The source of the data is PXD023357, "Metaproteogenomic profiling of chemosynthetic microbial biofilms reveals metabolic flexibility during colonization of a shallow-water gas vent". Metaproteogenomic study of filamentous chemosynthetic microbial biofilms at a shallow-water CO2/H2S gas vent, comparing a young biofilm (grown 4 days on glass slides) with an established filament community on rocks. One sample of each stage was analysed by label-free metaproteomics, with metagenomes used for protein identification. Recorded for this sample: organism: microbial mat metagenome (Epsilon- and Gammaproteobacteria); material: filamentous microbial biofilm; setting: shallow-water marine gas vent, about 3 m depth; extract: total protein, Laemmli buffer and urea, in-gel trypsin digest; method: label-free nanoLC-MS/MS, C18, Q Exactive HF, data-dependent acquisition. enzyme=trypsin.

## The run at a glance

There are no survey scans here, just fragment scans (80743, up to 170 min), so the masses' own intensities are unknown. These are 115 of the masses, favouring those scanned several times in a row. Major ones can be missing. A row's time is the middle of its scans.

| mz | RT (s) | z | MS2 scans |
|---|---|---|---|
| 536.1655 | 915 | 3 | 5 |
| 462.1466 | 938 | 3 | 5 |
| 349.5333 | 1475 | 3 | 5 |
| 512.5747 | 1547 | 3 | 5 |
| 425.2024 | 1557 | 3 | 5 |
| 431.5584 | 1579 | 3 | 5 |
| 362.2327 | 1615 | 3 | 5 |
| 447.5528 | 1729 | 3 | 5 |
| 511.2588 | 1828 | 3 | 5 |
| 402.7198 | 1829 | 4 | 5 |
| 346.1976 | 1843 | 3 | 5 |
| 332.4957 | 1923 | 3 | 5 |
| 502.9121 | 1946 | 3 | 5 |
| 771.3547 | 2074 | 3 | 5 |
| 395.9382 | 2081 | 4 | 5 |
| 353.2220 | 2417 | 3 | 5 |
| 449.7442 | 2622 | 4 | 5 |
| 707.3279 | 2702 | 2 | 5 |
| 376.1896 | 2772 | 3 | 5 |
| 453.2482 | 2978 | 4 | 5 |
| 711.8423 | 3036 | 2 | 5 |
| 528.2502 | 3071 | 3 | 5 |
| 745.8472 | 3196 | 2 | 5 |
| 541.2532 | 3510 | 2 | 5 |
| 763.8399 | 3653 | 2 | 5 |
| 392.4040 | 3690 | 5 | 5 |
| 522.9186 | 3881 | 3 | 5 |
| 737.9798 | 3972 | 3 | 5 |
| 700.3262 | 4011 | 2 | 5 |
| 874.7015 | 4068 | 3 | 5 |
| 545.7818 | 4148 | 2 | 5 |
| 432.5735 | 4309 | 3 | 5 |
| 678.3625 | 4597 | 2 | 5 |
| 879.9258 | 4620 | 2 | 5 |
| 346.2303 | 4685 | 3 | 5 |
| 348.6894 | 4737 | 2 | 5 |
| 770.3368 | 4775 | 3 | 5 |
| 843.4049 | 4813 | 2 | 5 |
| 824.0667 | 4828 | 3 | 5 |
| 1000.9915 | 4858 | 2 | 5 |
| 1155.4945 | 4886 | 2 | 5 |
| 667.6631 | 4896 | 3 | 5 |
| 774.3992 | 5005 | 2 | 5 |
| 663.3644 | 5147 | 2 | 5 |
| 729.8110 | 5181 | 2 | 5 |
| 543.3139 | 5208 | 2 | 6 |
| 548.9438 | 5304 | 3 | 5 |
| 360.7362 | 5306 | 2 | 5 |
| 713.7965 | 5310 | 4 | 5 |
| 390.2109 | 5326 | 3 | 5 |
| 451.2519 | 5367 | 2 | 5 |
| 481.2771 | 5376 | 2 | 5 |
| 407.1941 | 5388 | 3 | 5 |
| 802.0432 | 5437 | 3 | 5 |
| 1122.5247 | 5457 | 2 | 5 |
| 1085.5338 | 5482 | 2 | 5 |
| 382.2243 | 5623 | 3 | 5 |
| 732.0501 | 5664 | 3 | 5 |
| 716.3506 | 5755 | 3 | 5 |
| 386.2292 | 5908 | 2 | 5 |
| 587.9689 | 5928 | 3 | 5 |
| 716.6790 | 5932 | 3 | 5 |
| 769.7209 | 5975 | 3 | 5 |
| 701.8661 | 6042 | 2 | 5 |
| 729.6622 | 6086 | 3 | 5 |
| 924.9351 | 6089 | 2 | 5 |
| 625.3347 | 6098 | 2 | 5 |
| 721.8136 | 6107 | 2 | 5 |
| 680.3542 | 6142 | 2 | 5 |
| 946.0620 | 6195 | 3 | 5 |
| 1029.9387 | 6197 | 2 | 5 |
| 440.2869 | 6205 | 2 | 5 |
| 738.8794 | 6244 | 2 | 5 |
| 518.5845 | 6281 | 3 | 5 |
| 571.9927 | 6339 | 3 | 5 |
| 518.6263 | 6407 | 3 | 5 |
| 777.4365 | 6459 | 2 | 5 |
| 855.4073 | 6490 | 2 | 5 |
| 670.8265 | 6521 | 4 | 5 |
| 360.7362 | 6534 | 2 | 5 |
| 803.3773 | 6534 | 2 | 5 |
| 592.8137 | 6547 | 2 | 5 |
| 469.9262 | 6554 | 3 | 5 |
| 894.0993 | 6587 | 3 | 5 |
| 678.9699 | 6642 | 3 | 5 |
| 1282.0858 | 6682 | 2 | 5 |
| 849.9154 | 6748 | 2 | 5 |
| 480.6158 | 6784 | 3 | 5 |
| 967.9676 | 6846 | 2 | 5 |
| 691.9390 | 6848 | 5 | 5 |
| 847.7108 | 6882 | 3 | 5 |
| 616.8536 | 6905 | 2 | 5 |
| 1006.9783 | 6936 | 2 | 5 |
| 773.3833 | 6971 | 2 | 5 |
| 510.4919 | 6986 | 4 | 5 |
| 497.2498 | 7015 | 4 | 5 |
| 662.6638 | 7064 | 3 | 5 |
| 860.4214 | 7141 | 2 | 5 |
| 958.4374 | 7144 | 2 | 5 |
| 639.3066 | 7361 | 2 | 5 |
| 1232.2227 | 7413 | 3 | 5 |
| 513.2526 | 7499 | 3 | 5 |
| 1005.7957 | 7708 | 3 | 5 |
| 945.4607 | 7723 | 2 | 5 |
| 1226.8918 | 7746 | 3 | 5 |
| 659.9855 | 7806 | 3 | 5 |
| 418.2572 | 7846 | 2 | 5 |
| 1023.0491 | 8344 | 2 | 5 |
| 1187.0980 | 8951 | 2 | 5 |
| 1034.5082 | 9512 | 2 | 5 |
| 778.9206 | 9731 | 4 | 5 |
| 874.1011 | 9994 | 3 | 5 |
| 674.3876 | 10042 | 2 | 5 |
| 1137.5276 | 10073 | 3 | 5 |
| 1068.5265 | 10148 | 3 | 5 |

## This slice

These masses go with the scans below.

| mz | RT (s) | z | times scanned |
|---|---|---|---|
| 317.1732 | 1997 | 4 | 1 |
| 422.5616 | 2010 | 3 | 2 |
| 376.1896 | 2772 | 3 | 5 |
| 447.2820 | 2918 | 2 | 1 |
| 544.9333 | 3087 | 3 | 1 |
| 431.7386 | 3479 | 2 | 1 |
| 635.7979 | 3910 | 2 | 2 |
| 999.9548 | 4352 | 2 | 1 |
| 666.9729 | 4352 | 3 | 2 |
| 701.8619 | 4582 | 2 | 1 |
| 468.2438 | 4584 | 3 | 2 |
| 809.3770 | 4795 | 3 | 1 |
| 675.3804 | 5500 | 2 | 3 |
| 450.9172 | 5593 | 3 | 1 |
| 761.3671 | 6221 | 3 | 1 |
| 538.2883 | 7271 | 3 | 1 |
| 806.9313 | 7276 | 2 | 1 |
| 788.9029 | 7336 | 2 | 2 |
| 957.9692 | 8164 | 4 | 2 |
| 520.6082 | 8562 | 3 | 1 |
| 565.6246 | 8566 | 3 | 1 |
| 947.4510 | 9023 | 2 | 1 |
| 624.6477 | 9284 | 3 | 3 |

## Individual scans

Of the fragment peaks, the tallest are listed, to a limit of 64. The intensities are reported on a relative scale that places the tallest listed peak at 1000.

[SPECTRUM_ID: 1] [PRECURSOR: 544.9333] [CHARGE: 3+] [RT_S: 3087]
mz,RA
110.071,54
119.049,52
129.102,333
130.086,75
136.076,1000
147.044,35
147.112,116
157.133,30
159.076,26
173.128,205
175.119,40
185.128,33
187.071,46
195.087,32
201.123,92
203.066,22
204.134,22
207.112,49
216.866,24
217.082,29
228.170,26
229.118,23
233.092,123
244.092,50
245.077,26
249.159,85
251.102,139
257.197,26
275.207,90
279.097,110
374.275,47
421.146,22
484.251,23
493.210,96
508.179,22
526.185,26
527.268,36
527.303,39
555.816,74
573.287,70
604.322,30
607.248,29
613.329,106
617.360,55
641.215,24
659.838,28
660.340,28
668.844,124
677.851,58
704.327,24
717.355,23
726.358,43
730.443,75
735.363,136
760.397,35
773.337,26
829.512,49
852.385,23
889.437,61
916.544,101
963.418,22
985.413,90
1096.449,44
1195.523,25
Interpretation: YDEN[Deamidated]GHSVINEVKK
How sure: secure, 99%
Fragment ions:
imm. Y: 136.076
y1-H2O: 129.102
a2: 251.102
y13^2+: 735.363
y12-H2O^2+: 668.844
y1: 147.112
b2: 279.097
y11^2+: 613.329
y8: 916.544
int EV-CO: 201.123
y2: 275.207
y1-NH3: 130.086
y6: 730.443
y10^2+: 555.816
y12^2+: 677.851
y5: 617.360
imm. H: 110.071
int NE: 244.092
y7: 829.512
y3: 374.275
y13-H2O^2+: 726.358
y9^2+: 527.303
int GH: 195.087
y11-H2O^2+: 604.322
int DE-CO: 217.082
int DE: 245.077
int VK: 228.170
y2-H2O: 257.197
int EV: 229.118

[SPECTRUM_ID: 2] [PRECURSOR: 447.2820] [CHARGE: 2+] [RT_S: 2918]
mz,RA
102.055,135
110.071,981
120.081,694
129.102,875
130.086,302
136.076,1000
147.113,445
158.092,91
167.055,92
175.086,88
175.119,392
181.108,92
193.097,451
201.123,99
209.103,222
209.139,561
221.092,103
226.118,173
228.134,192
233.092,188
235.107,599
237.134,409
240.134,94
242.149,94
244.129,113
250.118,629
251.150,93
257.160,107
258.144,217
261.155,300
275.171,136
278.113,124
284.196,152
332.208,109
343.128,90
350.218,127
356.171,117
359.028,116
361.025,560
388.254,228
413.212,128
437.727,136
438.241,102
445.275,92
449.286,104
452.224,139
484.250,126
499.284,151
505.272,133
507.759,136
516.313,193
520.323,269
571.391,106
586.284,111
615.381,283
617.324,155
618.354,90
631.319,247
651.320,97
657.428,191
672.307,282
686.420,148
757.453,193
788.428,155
Interpretation: HVIVAINK
How sure: favoured, 75%
Lower-ranked matches: HVLVAINK, outside chance, 25%
Leucine and isoleucine cannot be told apart here.
Fragment ions under the best match:
imm. H: 110.071
y1-H2O: 129.102
a2: 209.139
y1: 147.113
b2: 237.134
y1-NH3: 130.086
y2: 261.155
b5: 520.323
y6: 657.428
int IVA: 284.196
b3: 350.218
y2-NH3: 244.129
b3-H2O: 332.208
b4: 449.286
y4: 445.275

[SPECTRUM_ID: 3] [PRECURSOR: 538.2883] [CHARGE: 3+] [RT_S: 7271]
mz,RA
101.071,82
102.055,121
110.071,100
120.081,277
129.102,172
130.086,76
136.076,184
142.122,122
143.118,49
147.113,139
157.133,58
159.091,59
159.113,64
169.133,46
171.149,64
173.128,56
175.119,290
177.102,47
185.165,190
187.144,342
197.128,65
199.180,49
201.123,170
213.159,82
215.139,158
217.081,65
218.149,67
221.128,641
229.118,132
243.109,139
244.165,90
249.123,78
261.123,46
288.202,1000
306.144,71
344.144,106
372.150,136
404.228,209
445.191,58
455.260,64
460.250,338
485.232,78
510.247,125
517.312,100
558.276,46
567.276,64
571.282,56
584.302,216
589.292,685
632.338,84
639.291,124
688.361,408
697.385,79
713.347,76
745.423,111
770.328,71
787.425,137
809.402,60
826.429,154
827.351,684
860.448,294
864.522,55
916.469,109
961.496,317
Interpretation: IVNQEIEVVEGDIR
How sure: secure, 99%
Fragment ions:
y2: 288.202
y5: 589.292
y6: 688.361
y4: 460.250
y1: 175.119
b5: 584.302
a2: 185.165
b7: 826.429
y7: 787.425
int NQE: 372.150
imm. E: 102.055
y8: 916.469
imm. Q: 101.071
b2: 213.159
b6: 697.385
int NQEI: 485.232
b5-NH3: 567.276
b4: 455.260
b7-NH3: 809.402
y5-H2O: 571.282
Likely also present: TFGMEGMFR, charge 2, m/z 538.24; its peaks: b2 249.123, b3 306.144, y4 510.247, y5 639.291, y6 770.328, y7 827.351

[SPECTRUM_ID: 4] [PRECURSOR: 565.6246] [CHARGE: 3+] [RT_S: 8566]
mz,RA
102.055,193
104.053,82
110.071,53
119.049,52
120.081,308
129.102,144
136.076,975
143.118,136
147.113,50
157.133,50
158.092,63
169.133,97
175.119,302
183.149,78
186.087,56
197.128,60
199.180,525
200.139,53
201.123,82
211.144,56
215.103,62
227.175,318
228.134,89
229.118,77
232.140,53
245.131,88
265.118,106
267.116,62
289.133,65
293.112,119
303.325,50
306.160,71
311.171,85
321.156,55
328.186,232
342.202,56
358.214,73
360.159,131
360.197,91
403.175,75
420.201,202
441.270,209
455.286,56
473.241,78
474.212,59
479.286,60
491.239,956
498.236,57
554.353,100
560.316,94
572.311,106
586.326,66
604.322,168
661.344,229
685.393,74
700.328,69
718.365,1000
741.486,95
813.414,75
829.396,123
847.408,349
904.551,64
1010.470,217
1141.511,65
Interpretation: LIVDLMYEGGIANMR
How sure: secure, 99%
Fragment ions:
y7: 718.365
imm. Y: 136.076
y4: 491.239
a2: 199.180
y8: 847.408
b2: 227.175
y1: 175.119
int IVD: 328.186
y6: 661.344
y9: 1010.470
b4: 441.270
y3: 420.201
imm. E: 102.055
y5: 604.322
int DLM: 360.159
y8-H2O: 829.396
int YE: 293.112
int YE-CO: 265.118
b5: 554.353
int GGI: 228.134
int LM: 245.131
imm. M: 104.053
int DL-CO: 201.123
int DL: 229.118
y3-NH3: 403.175
b6: 685.393
y2: 306.160
y10: 1141.511
y2-NH3: 289.133
y1-NH3: 158.092
int VD: 215.103
y4-NH3: 474.212
int AN: 186.087

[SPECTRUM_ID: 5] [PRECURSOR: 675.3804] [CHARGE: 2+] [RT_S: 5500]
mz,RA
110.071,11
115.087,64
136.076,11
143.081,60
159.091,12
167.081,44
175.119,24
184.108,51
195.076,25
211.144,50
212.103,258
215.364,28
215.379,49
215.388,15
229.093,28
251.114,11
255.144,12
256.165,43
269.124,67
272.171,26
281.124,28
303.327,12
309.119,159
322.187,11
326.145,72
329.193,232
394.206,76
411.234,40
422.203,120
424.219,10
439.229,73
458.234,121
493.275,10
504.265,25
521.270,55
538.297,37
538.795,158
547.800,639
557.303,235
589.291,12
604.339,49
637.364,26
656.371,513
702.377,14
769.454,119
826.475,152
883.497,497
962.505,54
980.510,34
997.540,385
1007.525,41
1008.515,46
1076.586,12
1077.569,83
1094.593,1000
Interpretation: AAIPNGGIVVEGPR
How sure: secure, 99%
Fragment ions:
y11: 1094.593
y11^2+: 547.800
y6: 656.371
y9: 883.497
y10: 997.540
int PN: 212.103
y5: 557.303
y3: 329.193
y11-H2O^2+: 538.795
y8: 826.475
y4: 458.234
y7: 769.454
y11-NH3: 1077.569
int PNGGI: 439.229
int PNGG: 326.145
int PNG: 269.124
a2: 115.087
b2: 143.081
int PN-CO: 184.108
int IP: 211.144
y12^2+: 604.339
b3: 256.165
int PNGGIV: 538.297
y10-NH3: 980.510
int NGG: 229.093
y2: 272.171
y1: 175.119
y11-H2O: 1076.586
y2-NH3: 255.144

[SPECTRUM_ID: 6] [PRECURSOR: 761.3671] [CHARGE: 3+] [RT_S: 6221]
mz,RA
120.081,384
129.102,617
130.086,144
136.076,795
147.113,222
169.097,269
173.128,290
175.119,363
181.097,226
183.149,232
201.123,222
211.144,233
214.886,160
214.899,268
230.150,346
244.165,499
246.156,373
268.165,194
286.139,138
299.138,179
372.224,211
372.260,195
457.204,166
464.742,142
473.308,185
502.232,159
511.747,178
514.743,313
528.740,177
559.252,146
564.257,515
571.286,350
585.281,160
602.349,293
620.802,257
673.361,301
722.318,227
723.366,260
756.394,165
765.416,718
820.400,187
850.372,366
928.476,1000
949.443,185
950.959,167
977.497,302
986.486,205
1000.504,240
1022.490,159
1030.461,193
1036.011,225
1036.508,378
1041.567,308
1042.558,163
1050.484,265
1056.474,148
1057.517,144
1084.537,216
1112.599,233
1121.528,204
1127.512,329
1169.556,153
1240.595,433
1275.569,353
Interpretation: M[Oxidation]PSAVGYQPTLATEMGSLQER
How sure: probable, 85%
Lower-ranked matches: MP[Oxidation]SAVGYQPTLATEMGSLQER, outside chance, 5%
Too few site-determining ions to place the modification firmly.
Fragment ions under the best match:
imm. Y: 136.076
b8: 850.372
y1: 175.119
y9: 1050.484
b7: 722.318
b2-CH4SO: 181.097
y10: 1121.528
b10-H2O: 1030.461
y7: 820.400
y8: 949.443
b5: 502.232
b6: 559.252

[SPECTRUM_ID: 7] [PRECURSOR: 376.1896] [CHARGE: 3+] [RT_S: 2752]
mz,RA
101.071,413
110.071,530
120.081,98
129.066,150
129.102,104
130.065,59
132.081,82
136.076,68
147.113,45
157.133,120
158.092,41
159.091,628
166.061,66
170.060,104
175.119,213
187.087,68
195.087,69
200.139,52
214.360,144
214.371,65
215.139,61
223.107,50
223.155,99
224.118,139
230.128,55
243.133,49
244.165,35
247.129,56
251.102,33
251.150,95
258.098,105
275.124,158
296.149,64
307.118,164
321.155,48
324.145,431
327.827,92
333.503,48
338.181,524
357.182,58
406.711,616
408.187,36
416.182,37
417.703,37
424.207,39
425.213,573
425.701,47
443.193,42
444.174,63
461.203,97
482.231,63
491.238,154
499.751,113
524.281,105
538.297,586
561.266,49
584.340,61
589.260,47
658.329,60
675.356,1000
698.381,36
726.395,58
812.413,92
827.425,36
Interpretation: GAWHHISYR
How sure: secure, 99%
Fragment ions:
y5: 675.356
imm. W: 159.091
y6^2+: 406.711
y4: 538.297
y3: 425.213
imm. H: 110.071
y2: 338.181
int WH: 324.145
a2: 101.071
y1: 175.119
int HH: 275.124
y7-NH3^2+: 491.238
b2: 129.066
y7^2+: 499.751
int HI-CO: 223.155
int WHH: 461.203
int HI: 251.150
y6: 812.413
imm. Y: 136.076
int WH-CO: 296.149
y5-NH3: 658.329
y8^3+: 357.182
int HH-CO: 247.129
int SY-CO: 223.107
a5: 561.266
y7^3+: 333.503
y2-NH3: 321.155
b5: 589.260
y1-NH3: 158.092
y3-NH3: 408.187
int SY: 251.102

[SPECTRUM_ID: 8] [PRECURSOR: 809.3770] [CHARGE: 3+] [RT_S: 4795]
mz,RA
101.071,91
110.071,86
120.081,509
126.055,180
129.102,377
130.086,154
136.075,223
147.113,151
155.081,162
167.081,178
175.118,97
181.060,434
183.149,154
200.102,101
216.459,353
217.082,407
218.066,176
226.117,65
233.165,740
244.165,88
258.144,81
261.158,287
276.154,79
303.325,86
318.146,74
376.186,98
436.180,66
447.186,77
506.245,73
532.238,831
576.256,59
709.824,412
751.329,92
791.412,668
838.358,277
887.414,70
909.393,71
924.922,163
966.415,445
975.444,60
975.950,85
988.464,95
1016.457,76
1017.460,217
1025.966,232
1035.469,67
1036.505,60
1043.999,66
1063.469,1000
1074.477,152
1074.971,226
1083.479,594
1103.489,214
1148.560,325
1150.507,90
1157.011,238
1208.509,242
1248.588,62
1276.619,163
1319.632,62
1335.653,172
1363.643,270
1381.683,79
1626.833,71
Interpretation: IFDTTLRDGEQSPGASMNTEEK
How sure: secure, 99%
Fragment ions:
y10: 1063.469
y10^2+: 532.238
a2: 233.165
y20^2+: 1083.479
imm. F: 120.081
y9: 966.415
int DT: 217.082
y1-H2O: 129.102
b10: 1148.560
b2: 261.158
y7: 838.358
b12: 1363.643
y21^2+: 1157.011
y19^2+: 1025.966
y20-NH3^2+: 1074.971
y19-NH3^2+: 1017.460
a12: 1335.653
y17^2+: 924.922
b11: 1276.619
int PG: 155.081
y1-NH3: 130.086
y20-H2O^2+: 1074.477
y1: 147.113
b3: 376.186
y6: 751.329
imm. Q: 101.071
y11: 1150.507
y18^2+ iso1: 975.950
y2-H2O: 258.144
y2: 276.154
y4: 506.245
y8: 909.393
int PGA: 226.117
y18^2+: 975.444

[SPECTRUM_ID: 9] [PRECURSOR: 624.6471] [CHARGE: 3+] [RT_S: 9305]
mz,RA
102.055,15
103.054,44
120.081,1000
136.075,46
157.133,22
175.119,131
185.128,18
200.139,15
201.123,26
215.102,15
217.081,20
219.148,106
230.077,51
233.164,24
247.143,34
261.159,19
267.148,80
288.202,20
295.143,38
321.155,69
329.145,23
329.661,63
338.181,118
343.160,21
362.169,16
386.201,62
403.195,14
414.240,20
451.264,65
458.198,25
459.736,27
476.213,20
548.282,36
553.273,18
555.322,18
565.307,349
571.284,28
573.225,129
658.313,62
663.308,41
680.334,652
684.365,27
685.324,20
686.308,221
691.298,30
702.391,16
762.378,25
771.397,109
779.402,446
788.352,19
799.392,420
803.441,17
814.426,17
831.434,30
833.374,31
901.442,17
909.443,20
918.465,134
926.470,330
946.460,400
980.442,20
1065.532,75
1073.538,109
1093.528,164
Interpretation: DEGRDILFFVDNIYR
How sure: secure, 99%
Fragment ions:
imm. F: 120.081
y5: 680.334
y6: 779.402
b7: 799.392
b8: 946.460
y4: 565.307
y7: 926.470
b6: 686.308
b9: 1093.528
a8: 918.465
y1: 175.119
b5: 573.225
y2: 338.181
y8: 1073.538
a7: 771.397
int FV-CO: 219.148
int FF-CO: 267.148
a9: 1065.532
y2-NH3: 321.155
y3: 451.264
a6: 658.313
int DN: 230.077
imm. Y: 136.075
y5-NH3: 663.308
int FF: 295.143
y4-NH3: 548.282
int FV: 247.143
y6-NH3: 762.378
b4: 458.198
int LF-CO: 233.164
int VDN: 329.145
int DNI: 343.160
a2: 217.081
y7-NH3: 909.443
int FVDN: 476.213
int LF: 261.159
y13^2+: 814.426
int FVD: 362.169
int VD: 215.102
imm. E: 102.055

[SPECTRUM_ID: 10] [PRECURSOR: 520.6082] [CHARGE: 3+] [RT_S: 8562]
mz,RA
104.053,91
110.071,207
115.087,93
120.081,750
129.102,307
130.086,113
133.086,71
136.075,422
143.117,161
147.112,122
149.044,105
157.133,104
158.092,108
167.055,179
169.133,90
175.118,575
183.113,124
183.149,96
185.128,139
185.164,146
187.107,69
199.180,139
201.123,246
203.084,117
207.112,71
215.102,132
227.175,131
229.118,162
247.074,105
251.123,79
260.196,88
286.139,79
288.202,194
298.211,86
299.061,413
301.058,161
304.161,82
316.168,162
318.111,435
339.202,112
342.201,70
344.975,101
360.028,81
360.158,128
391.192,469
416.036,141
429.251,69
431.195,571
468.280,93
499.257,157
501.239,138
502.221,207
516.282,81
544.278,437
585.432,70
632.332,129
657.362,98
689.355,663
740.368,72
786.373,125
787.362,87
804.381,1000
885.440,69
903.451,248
Interpretation: LDMALLVDGLQSER
How sure: uncertain, 50%
Lower-ranked matches: IDMALLVDGLQSER, uncertain, 50%
Leucine and isoleucine cannot be told apart here.
Fragment ions under the best match:
y7: 804.381
y6: 689.355
y1: 175.118
b4: 431.195
y3: 391.192
b5: 544.278
int DMA: 318.111
y8: 903.451
a2: 201.123
y4-NH3: 502.221
b2: 229.118
int MAL: 316.168
int AL: 185.128
int LL-CO: 199.180
y4-H2O: 501.239
int VD: 215.102
int LL: 227.175
y5: 632.332
b3: 360.158
y7-H2O: 786.373
int MA: 203.084
y1-NH3: 158.092
int DM: 247.074
int AL-CO: 157.133
b6: 657.362
imm. M: 104.053
y7-NH3: 787.362
int ALL: 298.211
y2: 304.161
a5: 516.282
int DGL: 286.139
y4-H2O^2+: 251.123
y8-H2O: 885.440
int MALL: 429.251
int VD-CO: 187.107

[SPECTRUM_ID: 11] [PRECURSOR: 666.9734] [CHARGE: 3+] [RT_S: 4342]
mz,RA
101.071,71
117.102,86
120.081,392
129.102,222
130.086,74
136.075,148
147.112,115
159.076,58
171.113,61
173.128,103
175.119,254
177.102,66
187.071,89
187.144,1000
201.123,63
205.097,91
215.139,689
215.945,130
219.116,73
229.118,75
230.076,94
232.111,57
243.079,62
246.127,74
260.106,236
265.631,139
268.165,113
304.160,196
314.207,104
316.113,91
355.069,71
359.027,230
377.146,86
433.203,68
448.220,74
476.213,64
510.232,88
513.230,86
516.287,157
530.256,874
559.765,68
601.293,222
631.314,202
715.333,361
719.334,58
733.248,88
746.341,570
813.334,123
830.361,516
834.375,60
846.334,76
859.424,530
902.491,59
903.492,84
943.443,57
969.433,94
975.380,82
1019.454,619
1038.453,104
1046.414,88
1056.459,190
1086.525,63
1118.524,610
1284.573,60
Interpretation: unassigned

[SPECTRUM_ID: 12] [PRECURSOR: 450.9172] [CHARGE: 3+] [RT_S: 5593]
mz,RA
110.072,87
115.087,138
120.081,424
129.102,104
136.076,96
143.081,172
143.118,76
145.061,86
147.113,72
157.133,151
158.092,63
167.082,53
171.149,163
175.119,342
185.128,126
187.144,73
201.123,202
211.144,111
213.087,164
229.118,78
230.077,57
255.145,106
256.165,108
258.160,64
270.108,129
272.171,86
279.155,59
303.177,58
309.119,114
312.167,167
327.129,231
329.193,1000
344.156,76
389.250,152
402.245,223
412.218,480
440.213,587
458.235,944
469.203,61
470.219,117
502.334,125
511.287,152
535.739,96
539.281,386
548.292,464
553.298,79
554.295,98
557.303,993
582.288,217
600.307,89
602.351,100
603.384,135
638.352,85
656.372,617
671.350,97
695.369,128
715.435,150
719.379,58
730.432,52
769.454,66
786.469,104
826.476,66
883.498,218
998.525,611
Against scan 5, the neutral mass is about 0.98 Da heavier. Shared peaks include that scan's y2, y3, y4, y5, y6, y7, y8 and y9. Shifted by that mass, divided by the ion's charge: scan 5's y10 to 998.525, y11^2+ to 548.292.
Interpretation: AAIPN[Deamidated]GGIVVEGPR
How sure: secure, 98%
Fragment ions:
y3: 329.193
y5: 557.303
y4: 458.235
y6: 656.372
y10: 998.525
int PN[Deamidated]GGI: 440.213
y11^2+: 548.292
y11-H2O^2+: 539.281
y1: 175.119
int PN[Deamidated]GG: 327.129
y9: 883.498
b7: 582.288
int VE-CO: 201.123
b2: 143.081
y3-NH3: 312.167
int PN[Deamidated]: 213.087
int AI-CO: 157.133
a2: 115.087
int PN[Deamidated]G: 270.108
b8: 695.369
int AI: 185.128
int IP: 211.144
b3: 256.165
y2-NH3: 255.145
a7: 554.295
y2: 272.171
int VE: 229.118
y7: 769.454
y8: 826.476
y1-NH3: 158.092
y5^2+: 279.155
int N[Deamidated]GG: 230.077

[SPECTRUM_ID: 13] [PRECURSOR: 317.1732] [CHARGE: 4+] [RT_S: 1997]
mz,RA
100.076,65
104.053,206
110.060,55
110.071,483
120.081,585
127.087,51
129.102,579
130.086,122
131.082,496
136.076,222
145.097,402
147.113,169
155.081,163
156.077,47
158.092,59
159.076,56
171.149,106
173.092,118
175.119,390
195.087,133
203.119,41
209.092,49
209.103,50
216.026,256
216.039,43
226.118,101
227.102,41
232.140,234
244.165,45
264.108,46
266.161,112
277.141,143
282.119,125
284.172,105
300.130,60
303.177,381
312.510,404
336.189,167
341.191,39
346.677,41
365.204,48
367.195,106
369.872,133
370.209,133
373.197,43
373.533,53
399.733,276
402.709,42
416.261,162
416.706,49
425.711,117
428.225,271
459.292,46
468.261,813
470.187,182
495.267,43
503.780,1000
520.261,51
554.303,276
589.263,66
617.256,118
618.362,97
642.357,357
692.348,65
Interpretation: SATAHRPELAGR
How sure: secure, 99%
Fragment ions:
y9^2+: 503.780
y8^2+: 468.261
a2: 131.082
imm. H: 110.071
y8^3+: 312.510
int AT-CO: 145.097
y1: 175.119
y3: 303.177
y6: 642.357
y7^2+: 399.733
y10^2+: 554.303
y2: 232.140
y9^3+: 336.189
int AT-H2O: 155.081
y4: 416.261
y10^3+ iso1: 370.209
y10^3+: 369.872
int AT: 173.092
b8^2+: 425.711
y1-NH3: 158.092
b2: 159.076
int HRPE: 520.261
int AH: 209.103
int PE-H2O: 209.092
b8-H2O^2+: 416.706
int AHR: 365.204
y9-NH3^2+: 495.267
int PE: 227.102

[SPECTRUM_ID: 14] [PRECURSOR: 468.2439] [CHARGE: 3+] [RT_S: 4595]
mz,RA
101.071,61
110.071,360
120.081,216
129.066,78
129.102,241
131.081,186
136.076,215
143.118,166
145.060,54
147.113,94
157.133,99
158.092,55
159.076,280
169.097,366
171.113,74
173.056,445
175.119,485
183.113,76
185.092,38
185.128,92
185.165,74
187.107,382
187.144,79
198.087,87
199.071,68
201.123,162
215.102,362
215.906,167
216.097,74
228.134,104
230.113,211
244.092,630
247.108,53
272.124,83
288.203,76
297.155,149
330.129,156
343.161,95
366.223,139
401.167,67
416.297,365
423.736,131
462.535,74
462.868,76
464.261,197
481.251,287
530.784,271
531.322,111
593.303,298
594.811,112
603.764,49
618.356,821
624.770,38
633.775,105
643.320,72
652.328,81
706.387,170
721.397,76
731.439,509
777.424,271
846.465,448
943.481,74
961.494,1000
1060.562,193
Interpretation: VDGAVDDISDKLR
How sure: secure, 99%
Fragment ions:
y8: 961.494
y5: 618.356
int DGA: 244.092
y6: 731.439
y1: 175.119
y7: 846.465
int DG: 173.056
a2: 187.107
y3: 416.297
b2: 215.102
y8^2+: 481.251
y9^2+: 530.784
y9: 1060.562
int AV-CO: 143.118
int IS: 201.123
int VDD: 330.129
y6^2+: 366.223
y7^2+: 423.736
y11^2+: 594.811
y4: 531.322
int GAV: 228.134
b4: 343.161
b3: 272.124
y12^2+: 652.328
int GA: 129.066
y2: 288.203
int IS-H2O: 183.113
y8-H2O: 943.481
int AV: 171.113
y12-H2O^2+: 643.320
int AVDD: 401.167
int GA-CO: 101.071
y1-NH3: 158.092
int DG-CO: 145.060

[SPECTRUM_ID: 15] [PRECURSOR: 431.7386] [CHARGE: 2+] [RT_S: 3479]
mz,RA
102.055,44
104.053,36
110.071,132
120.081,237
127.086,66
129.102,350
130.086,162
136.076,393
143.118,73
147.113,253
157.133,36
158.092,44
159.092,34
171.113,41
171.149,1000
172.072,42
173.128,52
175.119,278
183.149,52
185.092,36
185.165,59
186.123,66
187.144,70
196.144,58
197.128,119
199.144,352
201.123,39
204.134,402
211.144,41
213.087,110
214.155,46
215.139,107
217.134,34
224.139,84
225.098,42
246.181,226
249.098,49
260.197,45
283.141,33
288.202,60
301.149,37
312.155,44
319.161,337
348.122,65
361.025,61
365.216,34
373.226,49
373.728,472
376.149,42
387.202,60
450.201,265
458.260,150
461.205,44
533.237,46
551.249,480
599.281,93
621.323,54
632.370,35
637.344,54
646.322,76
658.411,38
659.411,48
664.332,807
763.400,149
Interpretation: VVITMN[Deamidated]GK
How sure: secure, 99%
Fragment ions:
a2: 171.149
y6: 664.332
y5: 551.249
y2: 204.134
b2: 199.144
y1-H2O: 129.102
y3: 319.161
y4: 450.201
y1: 147.113
y1-NH3: 130.086
y7: 763.400
int IT-H2O: 197.128
int IT: 215.139
y6-H2O: 646.322
int IT-CO: 187.144
y2-H2O: 186.123
int TMN[Deamidated]: 348.122
y5-H2O: 533.237
int ITMN[Deamidated]: 461.205
y3-H2O: 301.149
imm. M: 104.053

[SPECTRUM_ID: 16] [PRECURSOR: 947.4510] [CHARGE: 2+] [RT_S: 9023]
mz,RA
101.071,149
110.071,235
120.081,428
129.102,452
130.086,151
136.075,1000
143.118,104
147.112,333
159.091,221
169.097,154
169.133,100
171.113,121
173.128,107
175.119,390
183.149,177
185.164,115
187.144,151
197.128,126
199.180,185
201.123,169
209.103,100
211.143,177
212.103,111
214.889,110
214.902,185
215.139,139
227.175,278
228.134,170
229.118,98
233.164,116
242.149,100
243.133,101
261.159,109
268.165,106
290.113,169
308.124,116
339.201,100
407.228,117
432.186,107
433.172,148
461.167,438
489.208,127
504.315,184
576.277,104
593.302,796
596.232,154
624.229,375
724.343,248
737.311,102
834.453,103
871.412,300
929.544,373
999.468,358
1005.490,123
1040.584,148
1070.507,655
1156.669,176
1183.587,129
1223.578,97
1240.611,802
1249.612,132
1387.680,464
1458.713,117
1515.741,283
Interpretation: GSYAGAFGLAQFMPSSFR
How sure: secure, 99%
Fragment ions:
imm. Y: 136.075
y11: 1240.611
y5: 593.302
y9: 1070.507
y12: 1387.680
imm. F: 120.081
y1: 175.119
y8: 999.468
y7: 871.412
y14: 1515.741
y6: 724.343
b3-H2O: 290.113
imm. Q: 101.071
y10: 1183.587
b6-H2O: 489.208
int GL: 171.113
y13: 1458.713
b3: 308.124
int GL-CO: 143.118
y5-NH3: 576.277
int GLA: 242.149
y11-NH3: 1223.578

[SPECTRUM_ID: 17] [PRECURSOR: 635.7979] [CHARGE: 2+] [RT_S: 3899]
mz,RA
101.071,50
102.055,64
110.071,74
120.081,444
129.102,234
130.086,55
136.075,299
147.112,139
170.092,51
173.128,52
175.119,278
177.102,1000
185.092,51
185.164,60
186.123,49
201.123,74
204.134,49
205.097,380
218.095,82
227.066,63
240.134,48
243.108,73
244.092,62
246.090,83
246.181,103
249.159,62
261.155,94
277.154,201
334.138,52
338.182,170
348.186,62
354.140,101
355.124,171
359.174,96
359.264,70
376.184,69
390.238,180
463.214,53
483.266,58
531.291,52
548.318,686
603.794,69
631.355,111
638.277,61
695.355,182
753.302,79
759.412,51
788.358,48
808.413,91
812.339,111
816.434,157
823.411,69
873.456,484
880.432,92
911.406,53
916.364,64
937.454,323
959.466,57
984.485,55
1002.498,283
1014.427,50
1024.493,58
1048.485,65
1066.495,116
Interpretation: GFEGGQM[Oxidation]PLYR
How sure: probable, 85%
Lower-ranked matches: GFEGGQM[Oxidation]PIYR, outside chance, 10%
Leucine and isoleucine cannot be told apart here.
Fragment ions under the best match:
a2: 177.102
y4: 548.318
y8-CH4SO: 873.456
imm. F: 120.081
b2: 205.097
y8: 937.454
imm. Y: 136.075
y9-CH4SO: 1002.498
y1: 175.119
int LY: 277.154
y5: 695.355
y2: 338.182
y7-CH4SO: 816.434
y9: 1066.495
y5-CH4SO: 631.355
y7: 880.432
int GGQ: 243.108
parent-CH4SO^2+: 603.794
y6: 823.411
y9-H2O: 1048.485
imm. E: 102.055
int EGG: 244.092
int LY-CO: 249.159
y4-NH3: 531.291
b3: 334.138
y6-CH4SO: 759.412
imm. Q: 101.071

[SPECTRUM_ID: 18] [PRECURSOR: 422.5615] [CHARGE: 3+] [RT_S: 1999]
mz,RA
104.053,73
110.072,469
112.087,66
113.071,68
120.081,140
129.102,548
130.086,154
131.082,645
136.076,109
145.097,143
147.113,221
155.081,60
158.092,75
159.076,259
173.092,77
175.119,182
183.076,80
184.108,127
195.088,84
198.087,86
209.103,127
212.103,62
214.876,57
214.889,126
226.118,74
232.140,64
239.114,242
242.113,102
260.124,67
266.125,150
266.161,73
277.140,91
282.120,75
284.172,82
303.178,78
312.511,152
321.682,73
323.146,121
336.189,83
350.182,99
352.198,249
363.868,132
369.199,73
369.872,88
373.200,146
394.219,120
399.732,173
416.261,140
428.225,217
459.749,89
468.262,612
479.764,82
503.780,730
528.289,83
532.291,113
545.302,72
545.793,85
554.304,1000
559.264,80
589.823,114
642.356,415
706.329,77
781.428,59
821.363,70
Same neutral mass as scan 13, at another charge and at about the same time. Recurring here: that scan's y4, y6, y7^2+, y8^2+, y9^2+, y9^3+, y10^2+ and y10^3+.
Interpretation: SATAHRPELAGR
How sure: secure, 99%
Fragment ions:
y10^2+: 554.304
y9^2+: 503.780
a2: 131.082
y8^2+: 468.262
imm. H: 110.072
y6: 642.356
b2: 159.076
y1: 175.119
y7^2+: 399.732
int AT-CO: 145.097
y4: 416.261
int AH: 209.103
y11^2+: 589.823
b3-H2O: 242.113
y8-NH3^2+: 459.749
y10^3+: 369.872
y10-NH3^2+: 545.793
y9^3+: 336.189
y3: 303.178
int AT: 173.092
y1-NH3: 158.092
y6^2+: 321.682
y5: 545.302
b3: 260.124
imm. R-NH3: 112.087
y2: 232.140
int AT-H2O: 155.081
y7-NH3: 781.428

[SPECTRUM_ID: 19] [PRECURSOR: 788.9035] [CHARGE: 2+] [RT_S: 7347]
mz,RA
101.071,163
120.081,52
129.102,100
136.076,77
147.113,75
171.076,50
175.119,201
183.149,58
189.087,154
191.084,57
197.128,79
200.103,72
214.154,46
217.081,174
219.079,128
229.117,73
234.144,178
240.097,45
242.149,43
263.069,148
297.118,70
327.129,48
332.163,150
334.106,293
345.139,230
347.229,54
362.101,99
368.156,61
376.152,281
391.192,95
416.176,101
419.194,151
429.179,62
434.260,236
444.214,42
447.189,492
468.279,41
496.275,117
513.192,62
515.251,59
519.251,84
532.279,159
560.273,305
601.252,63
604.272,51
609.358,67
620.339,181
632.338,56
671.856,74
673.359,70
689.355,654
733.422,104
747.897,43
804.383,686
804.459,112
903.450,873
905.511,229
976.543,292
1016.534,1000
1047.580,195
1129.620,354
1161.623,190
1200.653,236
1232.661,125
Interpretation: IDM[Oxidation]ALLVDGLQSER picked at isotope +1
How sure: probable, 90%
Fragment ions:
y9: 1016.534
y8: 903.450
y7: 804.383
y6: 689.355
b4: 447.189
y10: 1129.620
b5: 560.273
int DM[Oxidation]A: 334.106
b3: 376.152
y11: 1200.653
int QSE: 345.139
y1: 175.119
int SE: 217.081
imm. Q: 101.071
a5: 532.279
int SE-CO: 189.087
a4: 419.194
int M[Oxidation]AL: 332.163
int DM[Oxidation]: 263.069
int M[Oxidation]A: 219.079
b5-CH4SO: 496.275
y3: 391.192
y4: 519.251
b2: 229.117
b6: 673.359
b6-CH4SO: 609.358
b4-H2O: 429.179
int M[Oxidation]A-CO: 191.084
y5: 632.338
int QSE-H2O: 327.129
int LQ-CO: 214.154
int LQ: 242.149

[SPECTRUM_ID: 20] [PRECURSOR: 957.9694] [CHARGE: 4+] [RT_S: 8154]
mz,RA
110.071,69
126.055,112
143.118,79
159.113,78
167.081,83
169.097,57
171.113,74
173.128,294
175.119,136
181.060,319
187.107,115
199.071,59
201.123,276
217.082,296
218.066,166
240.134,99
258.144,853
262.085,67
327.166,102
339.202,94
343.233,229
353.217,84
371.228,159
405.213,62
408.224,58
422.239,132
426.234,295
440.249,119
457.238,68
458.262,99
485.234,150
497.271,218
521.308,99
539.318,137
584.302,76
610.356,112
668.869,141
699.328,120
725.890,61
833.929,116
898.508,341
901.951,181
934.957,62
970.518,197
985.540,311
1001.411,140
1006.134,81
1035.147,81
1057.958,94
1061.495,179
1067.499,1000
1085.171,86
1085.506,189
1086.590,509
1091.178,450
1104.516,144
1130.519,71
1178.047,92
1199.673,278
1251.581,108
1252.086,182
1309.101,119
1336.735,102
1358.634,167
Interpretation: no confident match

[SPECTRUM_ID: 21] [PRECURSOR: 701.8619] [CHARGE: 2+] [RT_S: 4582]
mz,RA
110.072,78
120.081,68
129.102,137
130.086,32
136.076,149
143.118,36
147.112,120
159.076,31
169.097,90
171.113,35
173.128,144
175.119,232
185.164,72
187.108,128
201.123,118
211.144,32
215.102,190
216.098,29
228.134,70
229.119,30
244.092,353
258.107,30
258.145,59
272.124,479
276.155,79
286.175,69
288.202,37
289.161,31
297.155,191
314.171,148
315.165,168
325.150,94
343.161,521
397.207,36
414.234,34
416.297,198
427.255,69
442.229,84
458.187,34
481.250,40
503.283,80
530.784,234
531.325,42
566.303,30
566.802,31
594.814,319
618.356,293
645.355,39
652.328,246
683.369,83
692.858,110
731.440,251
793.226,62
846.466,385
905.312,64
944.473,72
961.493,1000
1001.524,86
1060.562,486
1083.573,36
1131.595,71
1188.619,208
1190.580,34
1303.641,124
The same neutral mass as scan 14, in a different charge state and at about the same time. Shared peaks include that scan's y6, y7, y8, y8^2+, y9, y9^2+, y11^2+ and y12^2+.
Interpretation: VDGAVDDISDKLR
How sure: secure, 99%
Fragment ions:
y8: 961.493
b4: 343.161
y9: 1060.562
b3: 272.124
y7: 846.466
int DGA: 244.092
y11^2+: 594.814
y5: 618.356
y6: 731.440
y12^2+: 652.328
y9^2+: 530.784
y1: 175.119
y11: 1188.619
y3: 416.297
b2: 215.102
a4: 315.165
int IS-CO: 173.128
a2: 187.108
y12: 1303.641
int IS: 201.123
parent-H2O^2+: 692.858
b4-H2O: 325.150
b5: 442.229
y8-NH3: 944.473
y10: 1131.595
int GAV: 228.134
y4: 531.325
y8^2+: 481.250
y2: 288.202
int AV-CO: 143.118
int AV: 171.113
a5: 414.234
y10^2+ iso1: 566.802
y10^2+: 566.303
int DI: 229.119

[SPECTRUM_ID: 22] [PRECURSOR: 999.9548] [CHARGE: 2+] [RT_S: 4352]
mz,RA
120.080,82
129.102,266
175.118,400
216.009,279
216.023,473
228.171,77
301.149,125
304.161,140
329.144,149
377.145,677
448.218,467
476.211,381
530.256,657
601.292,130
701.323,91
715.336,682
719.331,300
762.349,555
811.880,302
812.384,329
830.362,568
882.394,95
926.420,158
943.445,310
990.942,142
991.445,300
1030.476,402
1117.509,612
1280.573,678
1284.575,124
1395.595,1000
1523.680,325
Interpretation: unassigned

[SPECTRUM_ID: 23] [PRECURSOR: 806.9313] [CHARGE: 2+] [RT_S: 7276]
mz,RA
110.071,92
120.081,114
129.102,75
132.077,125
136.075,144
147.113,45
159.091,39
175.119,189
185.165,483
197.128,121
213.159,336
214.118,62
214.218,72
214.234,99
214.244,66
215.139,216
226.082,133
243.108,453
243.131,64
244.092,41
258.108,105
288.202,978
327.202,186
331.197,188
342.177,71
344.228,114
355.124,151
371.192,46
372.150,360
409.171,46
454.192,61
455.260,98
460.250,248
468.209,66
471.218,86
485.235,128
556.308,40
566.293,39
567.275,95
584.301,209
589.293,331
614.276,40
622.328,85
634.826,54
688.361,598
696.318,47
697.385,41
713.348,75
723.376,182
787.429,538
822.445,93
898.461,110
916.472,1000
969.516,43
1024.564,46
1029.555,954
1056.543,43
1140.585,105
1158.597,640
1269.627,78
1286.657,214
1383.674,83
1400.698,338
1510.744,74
The same neutral mass as scan 3, in a different charge state and at about the same time. The peaks in common include that scan's b6, y1, y2, y4, y5, y6, y7 and y8.
Interpretation: IVNQEIEVVEGDIR
How sure: secure, 99%
Fragment ions:
y8: 916.472
y2: 288.202
y9: 1029.555
y10: 1158.597
y6: 688.361
y7: 787.429
a2: 185.165
int NQ: 243.108
int NQE: 372.150
y12: 1400.698
b2: 213.159
y5: 589.293
y4: 460.250
int EI-CO: 215.139
y11: 1286.657
b5: 584.301
y1: 175.119
b3: 327.202
int NQEI: 485.235
y8-H2O: 898.461
y10-H2O: 1140.585
int QE: 258.108
b4: 455.260
b5-NH3: 567.275
int VNQE: 471.218
y12-NH3: 1383.674
y11-NH3: 1269.627
int VNQ: 342.177
int EI: 243.131
int VN: 214.118
y11-H2O^2+: 634.826
int QEI: 371.192
b9: 1024.564
b6: 697.385
a5: 556.308
b5-H2O: 566.293

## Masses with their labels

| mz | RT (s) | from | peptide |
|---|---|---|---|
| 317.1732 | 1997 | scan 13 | SATAHRPELAGR |
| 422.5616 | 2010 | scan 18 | SATAHRPELAGR |
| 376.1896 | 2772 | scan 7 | GAWHHISYR |
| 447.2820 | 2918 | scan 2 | HVIVAINK (I or L uncertain) |
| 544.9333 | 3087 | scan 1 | YDEN[Deamidated]GHSVINEVKK |
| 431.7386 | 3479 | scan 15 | VVITMN[Deamidated]GK |
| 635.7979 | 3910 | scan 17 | GFEGGQM[Oxidation]PLYR |
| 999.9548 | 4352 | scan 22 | not assigned |
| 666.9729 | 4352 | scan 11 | not assigned |
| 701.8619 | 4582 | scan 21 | VDGAVDDISDKLR |
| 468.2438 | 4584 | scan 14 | VDGAVDDISDKLR |
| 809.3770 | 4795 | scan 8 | IFDTTLRDGEQSPGASMNTEEK |
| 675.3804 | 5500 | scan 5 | AAIPNGGIVVEGPR |
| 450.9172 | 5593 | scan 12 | AAIPN[Deamidated]GGIVVEGPR |
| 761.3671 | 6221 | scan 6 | M[Oxidation]PSAVGYQPTLATEMGSLQER (site uncertain) |
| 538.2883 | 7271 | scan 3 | IVNQEIEVVEGDIR |
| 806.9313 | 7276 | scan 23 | IVNQEIEVVEGDIR |
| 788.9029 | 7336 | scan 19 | IDM[Oxidation]ALLVDGLQSER picked at isotope +1 |
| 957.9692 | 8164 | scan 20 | not assigned |
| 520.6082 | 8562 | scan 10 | LDMALLVDGLQSER (I or L uncertain) |
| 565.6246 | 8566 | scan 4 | LIVDLMYEGGIANMR |
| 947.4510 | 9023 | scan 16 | GSYAGAFGLAQFMPSSFR |
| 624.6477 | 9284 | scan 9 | DEGRDILFFVDNIYR |